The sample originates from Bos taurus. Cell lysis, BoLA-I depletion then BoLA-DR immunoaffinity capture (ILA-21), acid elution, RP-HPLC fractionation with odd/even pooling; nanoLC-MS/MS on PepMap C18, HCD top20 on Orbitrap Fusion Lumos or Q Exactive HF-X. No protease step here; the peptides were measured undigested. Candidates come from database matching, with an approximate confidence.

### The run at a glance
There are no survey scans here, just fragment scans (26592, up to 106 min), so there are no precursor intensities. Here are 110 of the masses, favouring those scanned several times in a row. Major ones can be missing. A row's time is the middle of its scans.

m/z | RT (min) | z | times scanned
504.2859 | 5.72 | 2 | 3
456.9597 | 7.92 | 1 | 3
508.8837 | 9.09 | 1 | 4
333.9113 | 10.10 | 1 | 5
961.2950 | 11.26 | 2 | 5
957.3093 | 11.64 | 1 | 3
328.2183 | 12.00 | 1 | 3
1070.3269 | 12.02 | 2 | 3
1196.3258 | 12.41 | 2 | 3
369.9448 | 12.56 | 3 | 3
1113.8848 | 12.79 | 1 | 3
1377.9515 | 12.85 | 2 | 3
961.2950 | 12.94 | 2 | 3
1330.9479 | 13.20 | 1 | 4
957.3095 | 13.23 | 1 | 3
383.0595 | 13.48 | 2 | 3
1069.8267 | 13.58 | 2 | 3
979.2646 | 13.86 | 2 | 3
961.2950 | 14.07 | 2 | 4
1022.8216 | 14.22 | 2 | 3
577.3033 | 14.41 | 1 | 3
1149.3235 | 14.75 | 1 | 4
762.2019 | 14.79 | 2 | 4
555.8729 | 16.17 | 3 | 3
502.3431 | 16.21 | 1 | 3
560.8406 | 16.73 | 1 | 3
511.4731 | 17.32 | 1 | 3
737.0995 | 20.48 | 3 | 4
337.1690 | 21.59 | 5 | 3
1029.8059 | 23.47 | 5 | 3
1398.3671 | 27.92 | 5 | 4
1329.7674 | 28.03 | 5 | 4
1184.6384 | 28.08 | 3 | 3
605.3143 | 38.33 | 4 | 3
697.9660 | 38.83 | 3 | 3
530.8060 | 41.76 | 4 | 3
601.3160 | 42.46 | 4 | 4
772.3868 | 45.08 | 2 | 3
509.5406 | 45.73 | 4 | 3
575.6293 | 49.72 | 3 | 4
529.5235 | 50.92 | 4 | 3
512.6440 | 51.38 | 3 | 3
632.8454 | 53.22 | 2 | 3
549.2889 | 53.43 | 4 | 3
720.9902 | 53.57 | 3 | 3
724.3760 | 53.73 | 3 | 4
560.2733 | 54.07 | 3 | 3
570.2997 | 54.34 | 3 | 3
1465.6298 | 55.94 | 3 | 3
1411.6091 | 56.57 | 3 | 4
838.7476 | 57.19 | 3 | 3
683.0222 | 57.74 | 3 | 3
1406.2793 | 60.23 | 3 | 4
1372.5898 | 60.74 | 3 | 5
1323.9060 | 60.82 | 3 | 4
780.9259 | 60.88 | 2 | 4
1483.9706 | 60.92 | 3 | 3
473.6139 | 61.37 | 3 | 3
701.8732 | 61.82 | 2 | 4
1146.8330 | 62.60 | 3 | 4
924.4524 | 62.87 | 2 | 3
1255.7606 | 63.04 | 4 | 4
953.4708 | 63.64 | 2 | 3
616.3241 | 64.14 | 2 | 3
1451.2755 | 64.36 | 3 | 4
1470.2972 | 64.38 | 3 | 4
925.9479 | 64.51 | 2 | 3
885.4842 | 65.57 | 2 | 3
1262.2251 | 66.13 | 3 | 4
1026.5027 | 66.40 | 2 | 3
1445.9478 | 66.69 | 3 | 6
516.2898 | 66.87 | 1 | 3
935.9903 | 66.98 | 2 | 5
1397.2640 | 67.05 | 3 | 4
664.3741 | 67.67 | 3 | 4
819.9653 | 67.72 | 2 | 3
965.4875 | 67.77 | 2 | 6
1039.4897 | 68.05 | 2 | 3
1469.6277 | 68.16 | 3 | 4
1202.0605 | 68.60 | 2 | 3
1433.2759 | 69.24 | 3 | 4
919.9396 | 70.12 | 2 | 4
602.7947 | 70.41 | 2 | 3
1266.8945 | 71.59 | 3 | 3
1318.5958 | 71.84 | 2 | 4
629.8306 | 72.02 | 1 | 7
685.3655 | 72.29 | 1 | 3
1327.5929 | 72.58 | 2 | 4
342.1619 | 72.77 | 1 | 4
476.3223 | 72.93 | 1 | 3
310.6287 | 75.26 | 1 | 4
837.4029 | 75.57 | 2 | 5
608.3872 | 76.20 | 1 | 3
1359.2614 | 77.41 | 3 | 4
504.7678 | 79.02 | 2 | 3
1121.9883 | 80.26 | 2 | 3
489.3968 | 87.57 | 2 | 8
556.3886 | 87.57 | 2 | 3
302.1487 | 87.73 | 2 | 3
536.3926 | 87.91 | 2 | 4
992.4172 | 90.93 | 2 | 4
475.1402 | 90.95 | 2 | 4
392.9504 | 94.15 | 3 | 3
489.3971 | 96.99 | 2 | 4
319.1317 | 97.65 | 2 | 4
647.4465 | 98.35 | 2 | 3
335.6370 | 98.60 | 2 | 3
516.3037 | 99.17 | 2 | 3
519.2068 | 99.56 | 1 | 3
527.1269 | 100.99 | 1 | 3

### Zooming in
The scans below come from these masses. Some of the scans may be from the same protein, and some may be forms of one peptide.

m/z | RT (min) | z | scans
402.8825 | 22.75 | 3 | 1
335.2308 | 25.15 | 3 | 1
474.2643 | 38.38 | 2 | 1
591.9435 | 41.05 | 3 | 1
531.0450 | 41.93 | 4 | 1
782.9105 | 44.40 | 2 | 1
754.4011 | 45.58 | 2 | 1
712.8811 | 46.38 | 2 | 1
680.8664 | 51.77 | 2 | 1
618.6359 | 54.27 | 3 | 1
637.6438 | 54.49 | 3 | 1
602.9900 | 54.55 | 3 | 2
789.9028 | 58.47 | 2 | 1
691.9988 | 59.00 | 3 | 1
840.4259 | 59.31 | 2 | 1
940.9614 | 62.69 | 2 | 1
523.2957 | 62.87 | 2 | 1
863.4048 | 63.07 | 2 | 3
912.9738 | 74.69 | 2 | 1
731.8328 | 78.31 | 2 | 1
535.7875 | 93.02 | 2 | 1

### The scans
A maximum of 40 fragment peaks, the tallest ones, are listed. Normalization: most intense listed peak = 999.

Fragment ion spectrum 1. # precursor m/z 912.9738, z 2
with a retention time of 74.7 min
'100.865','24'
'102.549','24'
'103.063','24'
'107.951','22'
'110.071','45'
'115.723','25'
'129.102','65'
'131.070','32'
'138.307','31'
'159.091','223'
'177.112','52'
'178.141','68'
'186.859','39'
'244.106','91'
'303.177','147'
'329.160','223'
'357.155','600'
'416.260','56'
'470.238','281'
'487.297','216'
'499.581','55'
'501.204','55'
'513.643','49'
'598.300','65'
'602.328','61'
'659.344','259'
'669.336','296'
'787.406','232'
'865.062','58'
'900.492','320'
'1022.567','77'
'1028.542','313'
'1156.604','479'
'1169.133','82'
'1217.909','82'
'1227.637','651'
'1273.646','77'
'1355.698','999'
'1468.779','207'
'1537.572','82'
Rank 1: (ac)-AGWIQAQQLQGDALRQ
Estimated confidence: 99%
Could also be: -
Source protein: Signal transducer and activator of transcription 5A (STAT5A, Q95115)
Ions assigned: 159.091 is immonium W; 244.106 is GW internal; 303.177 is y2; 329.160 is a3; 357.155 is b3; 416.260 is y3; 470.238 is b4; 487.297 is y4; 598.300 is b5; 602.328 is y5; 659.344 is y6; 669.336 is b6; 787.406 is y7; 900.492 is y8; 1028.542 is y9; 1156.604 is y10; 1227.637 is y11; 1355.698 is y12; 1468.779 is y13

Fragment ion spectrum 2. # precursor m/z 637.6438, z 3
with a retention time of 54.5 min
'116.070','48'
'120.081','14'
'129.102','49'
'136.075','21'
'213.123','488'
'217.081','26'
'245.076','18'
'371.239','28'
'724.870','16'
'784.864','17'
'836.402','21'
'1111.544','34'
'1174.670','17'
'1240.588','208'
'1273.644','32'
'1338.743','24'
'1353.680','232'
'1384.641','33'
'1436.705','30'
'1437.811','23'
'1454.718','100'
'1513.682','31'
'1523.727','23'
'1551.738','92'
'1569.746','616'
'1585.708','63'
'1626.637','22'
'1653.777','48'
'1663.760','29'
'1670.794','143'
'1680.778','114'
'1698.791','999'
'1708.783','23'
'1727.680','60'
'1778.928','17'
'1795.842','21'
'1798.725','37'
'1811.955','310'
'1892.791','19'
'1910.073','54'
Rank 1: GKGDSSIRYFEITDEPP
Estimated confidence: 90%
Could also be: -
Source protein: Coronin (CORO1B, H7BWW0)
Ions assigned: 116.070 is y1; 120.081 is immonium F; 136.075 is immonium Y; 213.123 is y2; 217.081 is TD internal; 245.076 is DE internal; 1111.544 is b10; 1240.588 is b11; 1353.680 is b12; 1436.705 is b13-H2O; 1454.718 is b13; 1551.738 is b14-H2O; 1569.746 is b14; 1670.794 is a15; 1680.778 is b15-H2O; 1698.791 is b15; 1708.783 is y15-NH3; 1795.842 is b16

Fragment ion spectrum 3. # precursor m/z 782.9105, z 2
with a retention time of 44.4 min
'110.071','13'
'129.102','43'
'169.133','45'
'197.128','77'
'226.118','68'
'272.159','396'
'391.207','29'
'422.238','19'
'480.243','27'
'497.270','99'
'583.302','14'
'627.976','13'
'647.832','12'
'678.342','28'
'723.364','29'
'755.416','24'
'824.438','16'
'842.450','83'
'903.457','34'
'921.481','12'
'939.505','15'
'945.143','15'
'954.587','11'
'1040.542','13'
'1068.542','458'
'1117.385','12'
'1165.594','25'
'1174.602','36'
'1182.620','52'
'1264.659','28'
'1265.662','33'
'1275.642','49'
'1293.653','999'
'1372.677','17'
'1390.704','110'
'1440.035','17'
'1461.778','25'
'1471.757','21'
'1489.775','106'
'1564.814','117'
Rank 1: GPVHPGPLSPEPQPVG
Estimated confidence: 99%
Could also be: -
Source protein: Phosphatidylinositol-4,5-bisphosphate 4-phosphatase (PIP4P1, F6RQE7)
Ions assigned: 110.071 is immonium H; 169.133 is PV-CO internal; 197.128 is PV internal; 226.118 is PQ internal; 272.159 is y3; 391.207 is b4; 422.238 is PQPV internal; 480.243 is y5-NH3; 497.270 is y5; 583.302 is b12++; 723.364 is y7; 755.416 is b8; 824.438 is b9-H2O; 842.450 is b9; 939.505 is b10; 1040.542 is a11; 1068.542 is b11; 1165.594 is b12; 1174.602 is y12; 1265.662 is a13; 1275.642 is b13-H2O; 1293.653 is b13; 1390.704 is b14; 1461.778 is a15; 1471.757 is b15-H2O; 1489.775 is b15; 1564.814 is precursor

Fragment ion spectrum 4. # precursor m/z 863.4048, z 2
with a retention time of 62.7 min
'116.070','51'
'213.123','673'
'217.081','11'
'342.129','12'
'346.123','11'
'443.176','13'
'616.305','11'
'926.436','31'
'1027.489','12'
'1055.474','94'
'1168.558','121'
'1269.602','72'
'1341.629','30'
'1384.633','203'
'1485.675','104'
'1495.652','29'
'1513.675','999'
Relative to scan 2, the neutral mass is about 185.11 Da lighter. The peaks in common include that scan's y1 and y2. Moved by the same mass: scan 2's b10 to 926.436 (b8 here), b11 to 1055.474 (b9 here), b12 to 1168.558 (b10 here), b13 to 1269.602 (b11 here), b14 to 1384.633 (b12 here).
Rank 1: GDSSIRYFEITDEPP
Estimated confidence: 99%
Could also be: -
Source protein: Coronin (CORO1B, H7BWW0)
Ions assigned: 116.070 is y1; 213.123 is y2; 217.081 is TD internal; 342.129 is DEP internal; 346.123 is TDE internal; 443.176 is TDEP internal; 616.305 is b6; 926.436 is b8; 1055.474 is b9; 1168.558 is b10; 1269.602 is b11; 1384.633 is b12; 1485.675 is a13; 1495.652 is b13-H2O; 1513.675 is b13

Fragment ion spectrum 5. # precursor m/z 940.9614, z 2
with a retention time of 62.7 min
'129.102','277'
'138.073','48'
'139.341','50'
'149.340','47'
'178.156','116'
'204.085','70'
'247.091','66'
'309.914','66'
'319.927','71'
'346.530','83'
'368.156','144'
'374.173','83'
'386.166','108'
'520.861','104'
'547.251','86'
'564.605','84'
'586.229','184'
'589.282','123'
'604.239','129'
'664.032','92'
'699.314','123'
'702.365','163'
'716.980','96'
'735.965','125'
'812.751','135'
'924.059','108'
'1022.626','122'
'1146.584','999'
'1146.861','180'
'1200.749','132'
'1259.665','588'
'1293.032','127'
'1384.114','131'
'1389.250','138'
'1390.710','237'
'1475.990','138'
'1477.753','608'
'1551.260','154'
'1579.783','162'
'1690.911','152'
Rank 1: GGSTTSMITETIIETDKP
Estimated confidence: 90%
Could also be: -
Source protein: Coatomer subunit delta (ARCN1, P53619)
Ions assigned: 386.166 is b5-H2O; 589.282 is y5; 604.239 is b7-H2O; 702.365 is y6; 1146.584 is y10; 1259.665 is y11; 1390.710 is y12; 1477.753 is y13

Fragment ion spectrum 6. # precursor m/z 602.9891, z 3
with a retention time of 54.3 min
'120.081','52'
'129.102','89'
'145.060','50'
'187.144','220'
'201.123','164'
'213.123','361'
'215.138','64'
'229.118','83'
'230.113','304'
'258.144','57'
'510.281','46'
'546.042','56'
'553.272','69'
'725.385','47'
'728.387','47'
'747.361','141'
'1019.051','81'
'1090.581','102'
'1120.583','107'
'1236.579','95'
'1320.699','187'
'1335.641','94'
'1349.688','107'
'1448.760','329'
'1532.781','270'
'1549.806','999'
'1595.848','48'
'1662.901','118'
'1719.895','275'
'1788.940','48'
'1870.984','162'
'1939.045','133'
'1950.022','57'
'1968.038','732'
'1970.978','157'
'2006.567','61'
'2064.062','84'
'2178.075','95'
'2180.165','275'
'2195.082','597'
Rank 1: SGLTVEQFRKINGFPN
Estimated confidence: 90%
Could also be: -
Source protein: Beta-1,4-galactosyltransferase (B4GALT5, F1MUJ7)
Ions assigned: 120.081 is immonium F; 145.060 is b2; 230.113 is y2; 258.144 is b3; 1349.688 is y11; 1448.760 is y12; 1532.781 is y13-NH3; 1549.806 is y13; 1662.901 is y14

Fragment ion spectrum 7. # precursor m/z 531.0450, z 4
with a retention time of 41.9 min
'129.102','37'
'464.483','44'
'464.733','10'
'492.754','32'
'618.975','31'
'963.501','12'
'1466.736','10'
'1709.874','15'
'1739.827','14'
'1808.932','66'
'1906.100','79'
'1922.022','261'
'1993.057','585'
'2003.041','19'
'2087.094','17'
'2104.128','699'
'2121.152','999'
Rank 1: KAIVSRQFVEMTRTRIEG
Estimated confidence: 90%
Could also be: -
Source protein: Coatomer subunit delta (ARCN1, P53619)
Ions assigned: 963.501 is y8; 1466.736 is y12; 1709.874 is y14; 1808.932 is y15; 1922.022 is y16; 1993.057 is y17; 2121.152 is precursor

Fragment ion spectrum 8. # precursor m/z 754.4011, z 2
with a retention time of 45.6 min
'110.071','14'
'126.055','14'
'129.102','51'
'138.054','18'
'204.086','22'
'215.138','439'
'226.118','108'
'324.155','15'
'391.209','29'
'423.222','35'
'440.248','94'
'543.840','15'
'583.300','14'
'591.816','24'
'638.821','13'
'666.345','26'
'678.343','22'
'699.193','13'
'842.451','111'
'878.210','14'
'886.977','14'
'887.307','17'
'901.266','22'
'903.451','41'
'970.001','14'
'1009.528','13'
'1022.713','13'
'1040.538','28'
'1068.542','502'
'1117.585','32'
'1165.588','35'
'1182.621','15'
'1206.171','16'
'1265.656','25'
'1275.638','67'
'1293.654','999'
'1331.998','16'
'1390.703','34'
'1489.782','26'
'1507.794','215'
Against scan 3, this peptide measures about 57.02 Da lighter. Shared peaks include that scan's b4, b9, b11, b12, b12++, b13 and b14. Moved by the same mass: scan 3's y3 to 215.138 (y2 here), y5 to 440.248 (y4 here), y7 to 666.345 (y6 here), y12 to 1117.585 (y11 here).
Rank 1: GPVHPGPLSPEPQPV
Estimated confidence: 90%
Could also be: -
Source protein: Phosphatidylinositol-4,5-bisphosphate 4-phosphatase (PIP4P1, F6RQE7)
Ions assigned: 110.071 is immonium H; 215.138 is y2; 226.118 is PQ internal; 324.155 is PEP internal; 391.209 is b4; 423.222 is y4-NH3; 440.248 is y4; 583.300 is b12++; 638.821 is b13-NH3++; 666.345 is y6; 842.451 is b9; 1068.542 is b11; 1117.585 is y11; 1165.588 is b12; 1265.656 is a13; 1275.638 is b13-H2O; 1293.654 is b13; 1390.703 is b14; 1507.794 is precursor

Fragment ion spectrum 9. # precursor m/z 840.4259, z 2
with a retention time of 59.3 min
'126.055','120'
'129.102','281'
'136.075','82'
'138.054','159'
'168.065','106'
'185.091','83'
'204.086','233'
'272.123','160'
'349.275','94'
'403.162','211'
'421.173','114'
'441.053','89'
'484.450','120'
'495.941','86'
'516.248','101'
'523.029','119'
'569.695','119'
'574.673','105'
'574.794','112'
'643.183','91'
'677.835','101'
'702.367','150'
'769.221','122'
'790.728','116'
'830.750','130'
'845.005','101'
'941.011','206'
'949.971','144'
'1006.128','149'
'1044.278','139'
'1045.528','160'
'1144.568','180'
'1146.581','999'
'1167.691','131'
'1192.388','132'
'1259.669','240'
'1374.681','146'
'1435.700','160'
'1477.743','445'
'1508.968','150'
Against scan 5, the neutral mass is about 201.07 Da lighter. Shared peaks include scan 5's y6, y10, y11 and y13.
Rank 1: TTSMITETIIETDKP
Estimated confidence: 90%
Could also be: -
Source protein: Coatomer subunit delta (ARCN1, P53619)
Ions assigned: 185.091 is b2-H2O; 272.123 is b3-H2O; 403.162 is b4-H2O; 421.173 is b4; 516.248 is b5-H2O; 702.367 is y6; 1045.528 is y9; 1146.581 is y10; 1259.669 is y11; 1477.743 is y13

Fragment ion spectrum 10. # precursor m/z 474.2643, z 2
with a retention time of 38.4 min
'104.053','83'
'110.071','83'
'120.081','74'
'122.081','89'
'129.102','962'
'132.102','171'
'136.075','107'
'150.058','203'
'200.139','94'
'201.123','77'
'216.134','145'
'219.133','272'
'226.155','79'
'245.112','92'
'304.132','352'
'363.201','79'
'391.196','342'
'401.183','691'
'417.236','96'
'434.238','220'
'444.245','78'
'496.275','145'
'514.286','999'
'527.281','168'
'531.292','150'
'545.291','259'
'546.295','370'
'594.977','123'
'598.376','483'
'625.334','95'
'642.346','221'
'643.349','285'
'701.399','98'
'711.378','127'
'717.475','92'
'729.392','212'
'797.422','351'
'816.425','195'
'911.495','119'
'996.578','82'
Rank 1: AKAYPPTSL
Estimated confidence: 85%
Could also be: -
Source protein: NAD(P)H-hydrate epimerase (NAXE, Q6QRN6)
Ions assigned: 132.102 is y1; 136.075 is immonium Y; 200.139 is b2; 201.123 is y2-H2O; 219.133 is y2; 363.201 is KAY internal; 417.236 is y4; 434.238 is b4; 496.275 is y5-H2O; 514.286 is y5; 531.292 is b5; 701.399 is a7; 711.378 is b7-H2O; 729.392 is b7; 816.425 is b8

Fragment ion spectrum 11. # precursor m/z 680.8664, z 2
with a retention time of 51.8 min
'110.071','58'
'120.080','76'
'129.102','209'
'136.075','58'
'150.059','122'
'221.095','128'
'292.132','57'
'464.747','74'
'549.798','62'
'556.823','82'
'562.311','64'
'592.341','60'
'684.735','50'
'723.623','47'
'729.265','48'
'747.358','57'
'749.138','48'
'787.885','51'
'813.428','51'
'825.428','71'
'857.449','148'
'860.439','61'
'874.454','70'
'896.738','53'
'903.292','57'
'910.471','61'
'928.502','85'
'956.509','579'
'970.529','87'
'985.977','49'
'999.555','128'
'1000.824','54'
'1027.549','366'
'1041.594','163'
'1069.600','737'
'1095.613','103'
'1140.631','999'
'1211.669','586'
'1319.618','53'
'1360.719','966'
Rank 1: KREELSNVLAAM
Estimated confidence: 90%
Could also be: -
Source protein: Large ribosomal subunit protein eL36 (RPL36, Q3T171)
Ions assigned: 150.059 is y1; 221.095 is y2; 292.132 is y3; 562.311 is b10-NH3++; 857.449 is b7; 956.509 is b8; 1069.600 is b9; 1140.631 is b10; 1211.669 is b11; 1360.719 is precursor

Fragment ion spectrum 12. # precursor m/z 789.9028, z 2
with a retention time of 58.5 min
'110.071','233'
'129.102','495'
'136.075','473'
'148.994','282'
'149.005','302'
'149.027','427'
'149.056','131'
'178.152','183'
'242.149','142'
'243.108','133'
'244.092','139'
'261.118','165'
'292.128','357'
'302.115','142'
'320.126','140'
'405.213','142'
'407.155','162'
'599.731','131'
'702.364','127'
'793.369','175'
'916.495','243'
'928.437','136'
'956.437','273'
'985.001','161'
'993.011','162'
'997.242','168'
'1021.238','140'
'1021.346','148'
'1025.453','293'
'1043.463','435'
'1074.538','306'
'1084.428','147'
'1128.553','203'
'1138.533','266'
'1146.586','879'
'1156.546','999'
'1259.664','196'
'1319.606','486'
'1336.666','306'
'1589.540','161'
Relative to scan 9, this peptide measures about 101.05 Da lighter. Shared peaks include scan 9's y6, y10 and y11. Moved by the same mass: that scan's b4 to 320.126 (b3 here).
Rank 1: TSMITETIIETDKP
Estimated confidence: 90%
Could also be: -
Source protein: Coatomer subunit delta (ARCN1, P53619)
Ions assigned: 292.128 is a3; 302.115 is b3-H2O; 320.126 is b3; 702.364 is y6; 916.495 is y8; 1146.586 is y10; 1259.664 is y11
Probably mixed in: KDSEYGLYSIYQGG, 2+, precursor 790.37. Ions: 261.118 is y3; 793.369 is b7; 956.437 is b8; 1043.463 is b9; 1156.546 is b10; 1319.606 is b11

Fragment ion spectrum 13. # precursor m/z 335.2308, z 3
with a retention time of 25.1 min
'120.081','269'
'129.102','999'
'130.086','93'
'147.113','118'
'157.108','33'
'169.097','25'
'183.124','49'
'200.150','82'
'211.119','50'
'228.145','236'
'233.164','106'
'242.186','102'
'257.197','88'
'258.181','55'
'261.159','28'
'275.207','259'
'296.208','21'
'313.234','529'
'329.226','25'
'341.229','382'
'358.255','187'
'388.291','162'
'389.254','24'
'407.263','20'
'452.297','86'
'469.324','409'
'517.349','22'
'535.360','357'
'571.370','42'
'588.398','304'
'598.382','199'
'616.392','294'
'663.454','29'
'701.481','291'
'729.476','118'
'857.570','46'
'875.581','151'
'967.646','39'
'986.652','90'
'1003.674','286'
Rank 1: RALKFIKK
Estimated confidence: 98%
Could also be: -
Source protein: Large ribosomal subunit protein eL36 (RPL36, Q3T171)
Ions assigned: 120.081 is immonium F; 129.102 is y1-H2O; 130.086 is y1-NH3; 147.113 is y1; 200.150 is a2; 211.119 is b2-NH3; 228.145 is b2; 233.164 is FI-CO internal; 242.186 is LK internal; 257.197 is y2-H2O; 258.181 is y2-NH3; 261.159 is FI internal; 275.207 is y2; 313.234 is a3; 329.226 is precursor-H2O+++; 341.229 is b3; 388.291 is y3; 389.254 is LKF internal; 452.297 is b4-NH3; 469.324 is b4; 517.349 is y4-H2O; 535.360 is y4; 588.398 is a5; 598.382 is b5-H2O; 616.392 is b5; 663.454 is y5; 701.481 is a6; 729.476 is b6; 857.570 is b7; 1003.674 is precursor

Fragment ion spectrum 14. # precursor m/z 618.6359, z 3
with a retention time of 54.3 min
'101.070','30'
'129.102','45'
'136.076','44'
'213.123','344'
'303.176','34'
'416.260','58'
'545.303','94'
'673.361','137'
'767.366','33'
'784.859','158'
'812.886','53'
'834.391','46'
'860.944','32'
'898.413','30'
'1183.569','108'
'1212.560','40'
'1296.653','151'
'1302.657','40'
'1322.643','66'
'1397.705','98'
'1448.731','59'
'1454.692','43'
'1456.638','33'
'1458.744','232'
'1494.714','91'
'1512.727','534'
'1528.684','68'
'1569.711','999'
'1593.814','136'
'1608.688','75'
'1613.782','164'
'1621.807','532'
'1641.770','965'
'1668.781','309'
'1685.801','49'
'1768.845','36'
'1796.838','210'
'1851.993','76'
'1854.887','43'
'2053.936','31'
Compared with scan 2, this peptide measures about 57.02 Da lighter. Recurring here: scan 2's y2. Shifted by that mass: that scan's b11 to 1183.569 (b10 here), b12 to 1296.653 (b11 here), b13 to 1397.705 (b12 here), b14 to 1512.727 (b13 here), b15 to 1641.770 (b14 here).
Rank 1: KGDSSIRYFEITDEPP
Estimated confidence: 90%
Could also be: -
Source protein: Coronin (CORO1B, H7BWW0)
Ions assigned: 136.076 is immonium Y; 213.123 is y2; 1183.569 is b10; 1296.653 is b11; 1397.705 is b12; 1494.714 is b13-H2O; 1512.727 is b13; 1613.782 is a14; 1641.770 is b14; 1668.781 is y14

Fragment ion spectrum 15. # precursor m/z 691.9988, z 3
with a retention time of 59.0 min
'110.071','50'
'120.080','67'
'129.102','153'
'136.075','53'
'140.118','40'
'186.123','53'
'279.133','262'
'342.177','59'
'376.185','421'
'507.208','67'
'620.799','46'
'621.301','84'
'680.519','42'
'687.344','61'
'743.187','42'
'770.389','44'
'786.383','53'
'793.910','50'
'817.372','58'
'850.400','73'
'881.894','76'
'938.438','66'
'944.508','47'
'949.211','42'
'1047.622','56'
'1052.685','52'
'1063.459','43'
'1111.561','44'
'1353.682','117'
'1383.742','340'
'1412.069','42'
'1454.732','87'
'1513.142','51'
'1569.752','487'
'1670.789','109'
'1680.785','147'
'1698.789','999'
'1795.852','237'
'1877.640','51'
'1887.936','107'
Relative to scan 2, the neutral mass is about 163.06 Da heavier. The peaks in common include that scan's b10, b12, b13, b14, b15 and b16. Moved by the same mass: scan 2's y1 to 279.133 (y2 here), y2 to 376.185 (y3 here).
Rank 1: GKGDSSIRYFEITDEPPY
Estimated confidence: 90%
Could also be: -
Source protein: Coronin (CORO1B, H7BWW0)
Ions assigned: 120.080 is immonium F; 136.075 is immonium Y; 186.123 is b2; 279.133 is y2; 376.185 is y3; 620.799 is b11++; 850.400 is y14-NH3++; 938.438 is b17-NH3++; 1111.561 is b10; 1353.682 is b12; 1454.732 is b13; 1569.752 is b14; 1670.789 is a15; 1680.785 is b15-H2O; 1698.789 is b15; 1795.852 is b16

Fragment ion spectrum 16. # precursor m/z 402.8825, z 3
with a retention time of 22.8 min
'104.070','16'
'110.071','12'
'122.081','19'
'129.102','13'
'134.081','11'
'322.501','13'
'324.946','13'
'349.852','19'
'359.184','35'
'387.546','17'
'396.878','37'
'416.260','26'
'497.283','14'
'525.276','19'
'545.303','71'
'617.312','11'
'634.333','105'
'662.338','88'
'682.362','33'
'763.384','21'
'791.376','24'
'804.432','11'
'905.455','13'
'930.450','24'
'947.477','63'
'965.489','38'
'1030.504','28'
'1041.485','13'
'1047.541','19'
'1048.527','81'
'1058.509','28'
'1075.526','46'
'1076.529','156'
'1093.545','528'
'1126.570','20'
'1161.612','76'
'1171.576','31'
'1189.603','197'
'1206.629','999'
Rank 1: (pyro)-QKREHERQL
Estimated confidence: 95%
Could also be: -
Source protein: Tubulin-specific chaperone C (TBCC, Q3SZE9)
Ions assigned: 110.071 is immonium H; 396.878 is precursor-H2O+++; 416.260 is y3; 497.283 is a4; 525.276 is b4; 545.303 is y4; 662.338 is b5; 682.362 is y5; 763.384 is a6; 791.376 is b6; 930.450 is b7-NH3; 947.477 is b7; 1047.541 is a8; 1058.509 is b8-NH3; 1075.526 is b8; 1206.629 is precursor

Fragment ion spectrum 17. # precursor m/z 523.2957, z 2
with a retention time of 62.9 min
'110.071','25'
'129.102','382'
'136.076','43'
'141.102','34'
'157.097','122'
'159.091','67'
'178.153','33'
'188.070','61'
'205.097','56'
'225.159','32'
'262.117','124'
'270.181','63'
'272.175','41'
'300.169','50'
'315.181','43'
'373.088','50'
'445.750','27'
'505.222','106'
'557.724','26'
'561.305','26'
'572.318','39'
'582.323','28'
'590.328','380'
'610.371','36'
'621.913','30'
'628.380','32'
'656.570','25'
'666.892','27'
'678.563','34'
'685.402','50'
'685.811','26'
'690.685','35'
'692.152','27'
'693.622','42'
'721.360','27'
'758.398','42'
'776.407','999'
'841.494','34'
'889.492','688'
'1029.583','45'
Rank 1: GVIWKTVGW
Estimated confidence: 95%
Could also be: -
Source protein: Mitofusin 1 (MFN1, F1MPL1)
Ions assigned: 129.102 is a2; 157.097 is b2; 159.091 is immonium W; 205.097 is y1; 262.117 is y2; 270.181 is b3; 272.175 is IW-CO internal; 300.169 is IW internal; 315.181 is WK internal; 572.318 is y5-H2O; 590.328 is y5; 685.402 is b6; 758.398 is y6-H2O; 776.407 is y6; 841.494 is b8; 889.492 is y7

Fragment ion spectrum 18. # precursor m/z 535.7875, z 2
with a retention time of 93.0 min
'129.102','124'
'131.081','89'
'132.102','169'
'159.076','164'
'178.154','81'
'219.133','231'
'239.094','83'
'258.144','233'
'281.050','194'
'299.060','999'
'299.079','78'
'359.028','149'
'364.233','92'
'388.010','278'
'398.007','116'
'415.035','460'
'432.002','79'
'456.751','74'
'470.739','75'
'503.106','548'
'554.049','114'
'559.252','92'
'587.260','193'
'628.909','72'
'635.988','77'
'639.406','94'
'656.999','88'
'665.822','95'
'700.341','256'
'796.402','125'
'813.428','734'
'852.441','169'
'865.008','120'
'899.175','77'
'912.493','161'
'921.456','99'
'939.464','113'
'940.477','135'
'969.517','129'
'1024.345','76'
Rank 1: TGVLLHCQSL
Estimated confidence: 98%
Could also be: -
Source protein: Phosphatidylinositol 3,4,5-trisphosphate-dependent Rac exchanger 1 protein (PREX1, F1N1Q7)
Ions assigned: 131.081 is a2; 132.102 is y1; 159.076 is b2; 219.133 is y2; 258.144 is b3; 364.233 is LLH internal; 456.751 is y8++; 587.260 is y5; 700.341 is y6; 796.402 is y7-NH3; 813.428 is y7; 852.441 is b8; 912.493 is y8; 921.456 is b9-H2O; 939.464 is b9; 969.517 is y9

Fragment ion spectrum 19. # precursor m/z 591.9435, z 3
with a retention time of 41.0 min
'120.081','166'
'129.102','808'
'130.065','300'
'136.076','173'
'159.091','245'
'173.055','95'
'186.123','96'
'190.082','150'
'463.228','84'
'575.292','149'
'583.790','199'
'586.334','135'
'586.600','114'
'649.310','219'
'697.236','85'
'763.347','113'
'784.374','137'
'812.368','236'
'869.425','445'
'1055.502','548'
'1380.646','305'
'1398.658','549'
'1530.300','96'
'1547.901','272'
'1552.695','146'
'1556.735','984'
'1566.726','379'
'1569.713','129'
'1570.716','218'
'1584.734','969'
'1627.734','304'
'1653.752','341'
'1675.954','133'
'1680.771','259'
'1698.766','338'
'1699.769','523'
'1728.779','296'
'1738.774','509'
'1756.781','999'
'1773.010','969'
Rank 1: GGGKYWYFKHSSWNG
Estimated confidence: 90%
Could also be: -
Source protein: Heparan-alpha-glucosaminide N-acetyltransferase (HGSNAT, A0A3Q1MIE9)
Ions assigned: 120.081 is immonium F; 136.076 is immonium Y; 159.091 is immonium W; 173.055 is y2-NH3; 190.082 is y2; 463.228 is b5; 649.310 is b6; 784.374 is a7; 812.368 is b7; 1380.646 is b12-H2O; 1398.658 is b12; 1556.735 is a13; 1566.726 is b13-H2O; 1584.734 is b13; 1680.771 is b14-H2O; 1698.766 is b14; 1699.769 is y14-NH3

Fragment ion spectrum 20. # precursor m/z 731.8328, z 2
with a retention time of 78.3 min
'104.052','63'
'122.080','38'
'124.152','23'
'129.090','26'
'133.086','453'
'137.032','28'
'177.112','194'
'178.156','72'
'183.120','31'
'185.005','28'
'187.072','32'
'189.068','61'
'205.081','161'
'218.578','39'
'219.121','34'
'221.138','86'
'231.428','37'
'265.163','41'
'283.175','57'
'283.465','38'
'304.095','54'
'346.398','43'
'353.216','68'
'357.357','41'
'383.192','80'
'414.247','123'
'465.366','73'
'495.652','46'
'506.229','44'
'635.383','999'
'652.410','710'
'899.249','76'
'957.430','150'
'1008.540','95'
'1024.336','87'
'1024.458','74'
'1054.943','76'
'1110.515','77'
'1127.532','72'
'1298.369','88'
Rank 1: GPIDINMSEIGMDA
Estimated confidence: 90%
Could also be: -
Source protein: Beta-1,4-galactosyltransferase (B4GALT5, F1MUJ7)
Ions assigned: 104.052 is immonium M; 187.072 is y2-H2O; 205.081 is y2; 383.192 is b4; 506.229 is y5; 957.430 is b9; 1110.515 is b11-NH3; 1127.532 is b11

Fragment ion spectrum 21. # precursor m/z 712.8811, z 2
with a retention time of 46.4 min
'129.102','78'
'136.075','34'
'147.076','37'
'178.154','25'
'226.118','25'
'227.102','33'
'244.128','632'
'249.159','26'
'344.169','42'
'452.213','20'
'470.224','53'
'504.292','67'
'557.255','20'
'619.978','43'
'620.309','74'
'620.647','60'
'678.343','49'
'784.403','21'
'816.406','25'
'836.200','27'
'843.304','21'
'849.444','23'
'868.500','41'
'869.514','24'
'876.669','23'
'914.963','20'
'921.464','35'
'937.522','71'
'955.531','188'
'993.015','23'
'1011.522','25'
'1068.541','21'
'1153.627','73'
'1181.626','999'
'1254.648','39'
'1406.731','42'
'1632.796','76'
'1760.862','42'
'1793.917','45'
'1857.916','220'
Rank 1: LGPVHPGPLSPEPQ
Estimated confidence: 90%
Could also be: -
Source protein: Phosphatidylinositol-4,5-bisphosphate 4-phosphatase (PIP4P1, F6RQE7)
Ions assigned: 147.076 is y1; 226.118 is y2-H2O; 227.102 is y2-NH3; 244.128 is y2; 452.213 is y4-H2O; 470.224 is y4; 504.292 is b5; 557.255 is y5; 868.500 is b9; 921.464 is y9; 937.522 is b10-H2O; 955.531 is b10; 1153.627 is a12; 1181.626 is b12; 1254.648 is y12

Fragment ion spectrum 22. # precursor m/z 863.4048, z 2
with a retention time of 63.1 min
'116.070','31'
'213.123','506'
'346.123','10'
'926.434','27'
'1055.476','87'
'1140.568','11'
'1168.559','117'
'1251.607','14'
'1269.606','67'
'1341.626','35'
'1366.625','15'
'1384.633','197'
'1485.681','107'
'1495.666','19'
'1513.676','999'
The same precursor as scan 4 and at about the same time. Recurring here: scan 4's b8, b9, b10, b11, b12, b13, y1 and y2.
Rank 1: GDSSIRYFEITDEPP
Estimated confidence: 99%
Could also be: -
Source protein: Coronin (CORO1B, H7BWW0)
Ions assigned: 116.070 is y1; 213.123 is y2; 346.123 is TDE internal; 926.434 is b8; 1055.476 is b9; 1140.568 is a10; 1168.559 is b10; 1251.607 is b11-H2O; 1269.606 is b11; 1366.625 is b12-H2O; 1384.633 is b12; 1485.681 is a13; 1495.666 is b13-H2O; 1513.676 is b13

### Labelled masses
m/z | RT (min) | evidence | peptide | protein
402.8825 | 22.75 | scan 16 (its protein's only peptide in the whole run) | (pyro)-QKREHERQL | TBCC (rests on one peptide)
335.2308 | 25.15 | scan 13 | RALKFIKK | RPL36
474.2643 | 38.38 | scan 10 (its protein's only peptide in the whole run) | AKAYPPTSL | NAXE (rests on one peptide)
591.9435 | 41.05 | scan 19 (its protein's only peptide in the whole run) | GGGKYWYFKHSSWNG | HGSNAT (rests on one peptide)
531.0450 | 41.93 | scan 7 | KAIVSRQFVEMTRTRIEG | ARCN1
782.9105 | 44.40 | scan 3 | GPVHPGPLSPEPQPVG | PIP4P1
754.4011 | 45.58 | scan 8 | GPVHPGPLSPEPQPV | PIP4P1
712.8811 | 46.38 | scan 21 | LGPVHPGPLSPEPQ | PIP4P1
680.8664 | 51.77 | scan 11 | KREELSNVLAAM | RPL36
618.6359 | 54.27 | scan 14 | KGDSSIRYFEITDEPP | CORO1B
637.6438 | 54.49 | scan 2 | GKGDSSIRYFEITDEPP | CORO1B
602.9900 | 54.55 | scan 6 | SGLTVEQFRKINGFPN | B4GALT5
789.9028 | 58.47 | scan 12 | TSMITETIIETDKP | ARCN1
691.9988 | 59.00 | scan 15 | GKGDSSIRYFEITDEPPY | CORO1B
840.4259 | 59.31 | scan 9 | TTSMITETIIETDKP | ARCN1
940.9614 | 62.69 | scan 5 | GGSTTSMITETIIETDKP | ARCN1
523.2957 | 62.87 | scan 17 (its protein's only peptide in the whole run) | GVIWKTVGW | MFN1 (rests on one peptide)
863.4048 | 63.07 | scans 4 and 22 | GDSSIRYFEITDEPP | CORO1B
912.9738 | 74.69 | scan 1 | (ac)-AGWIQAQQLQGDALRQ | STAT5A
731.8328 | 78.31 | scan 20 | GPIDINMSEIGMDA | B4GALT5
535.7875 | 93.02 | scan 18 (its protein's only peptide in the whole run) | TGVLLHCQSL | PREX1 (rests on one peptide)

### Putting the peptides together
- Scans 2, 4, 14, 15 and 22: 4 peptides of Coronin (CORO1B, H7BWW0). These scans cover residues 285-302 of its 445 residues.
- Scans 3, 8 and 21: 3 peptides of Phosphatidylinositol-4,5-bisphosphate 4-phosphatase (PIP4P1, F6RQE7). These scans cover residues 153-169 of its 286 residues.
- Scans 5, 7, 9 and 12: 4 peptides of Coatomer subunit delta (ARCN1, P53619). These scans cover residues 14-31 and 193-210 of its 511 residues.
- Scans 6 and 20: 2 peptides of Beta-1,4-galactosyltransferase (B4GALT5, F1MUJ7). These scans cover residues 123-136 and 276-291 of its 388 residues.
- Scans 11 and 13: 2 peptides of Large ribosomal subunit protein eL36 (RPL36, Q3T171). These scans cover residues 68-75 and 86-97 of its 105 residues.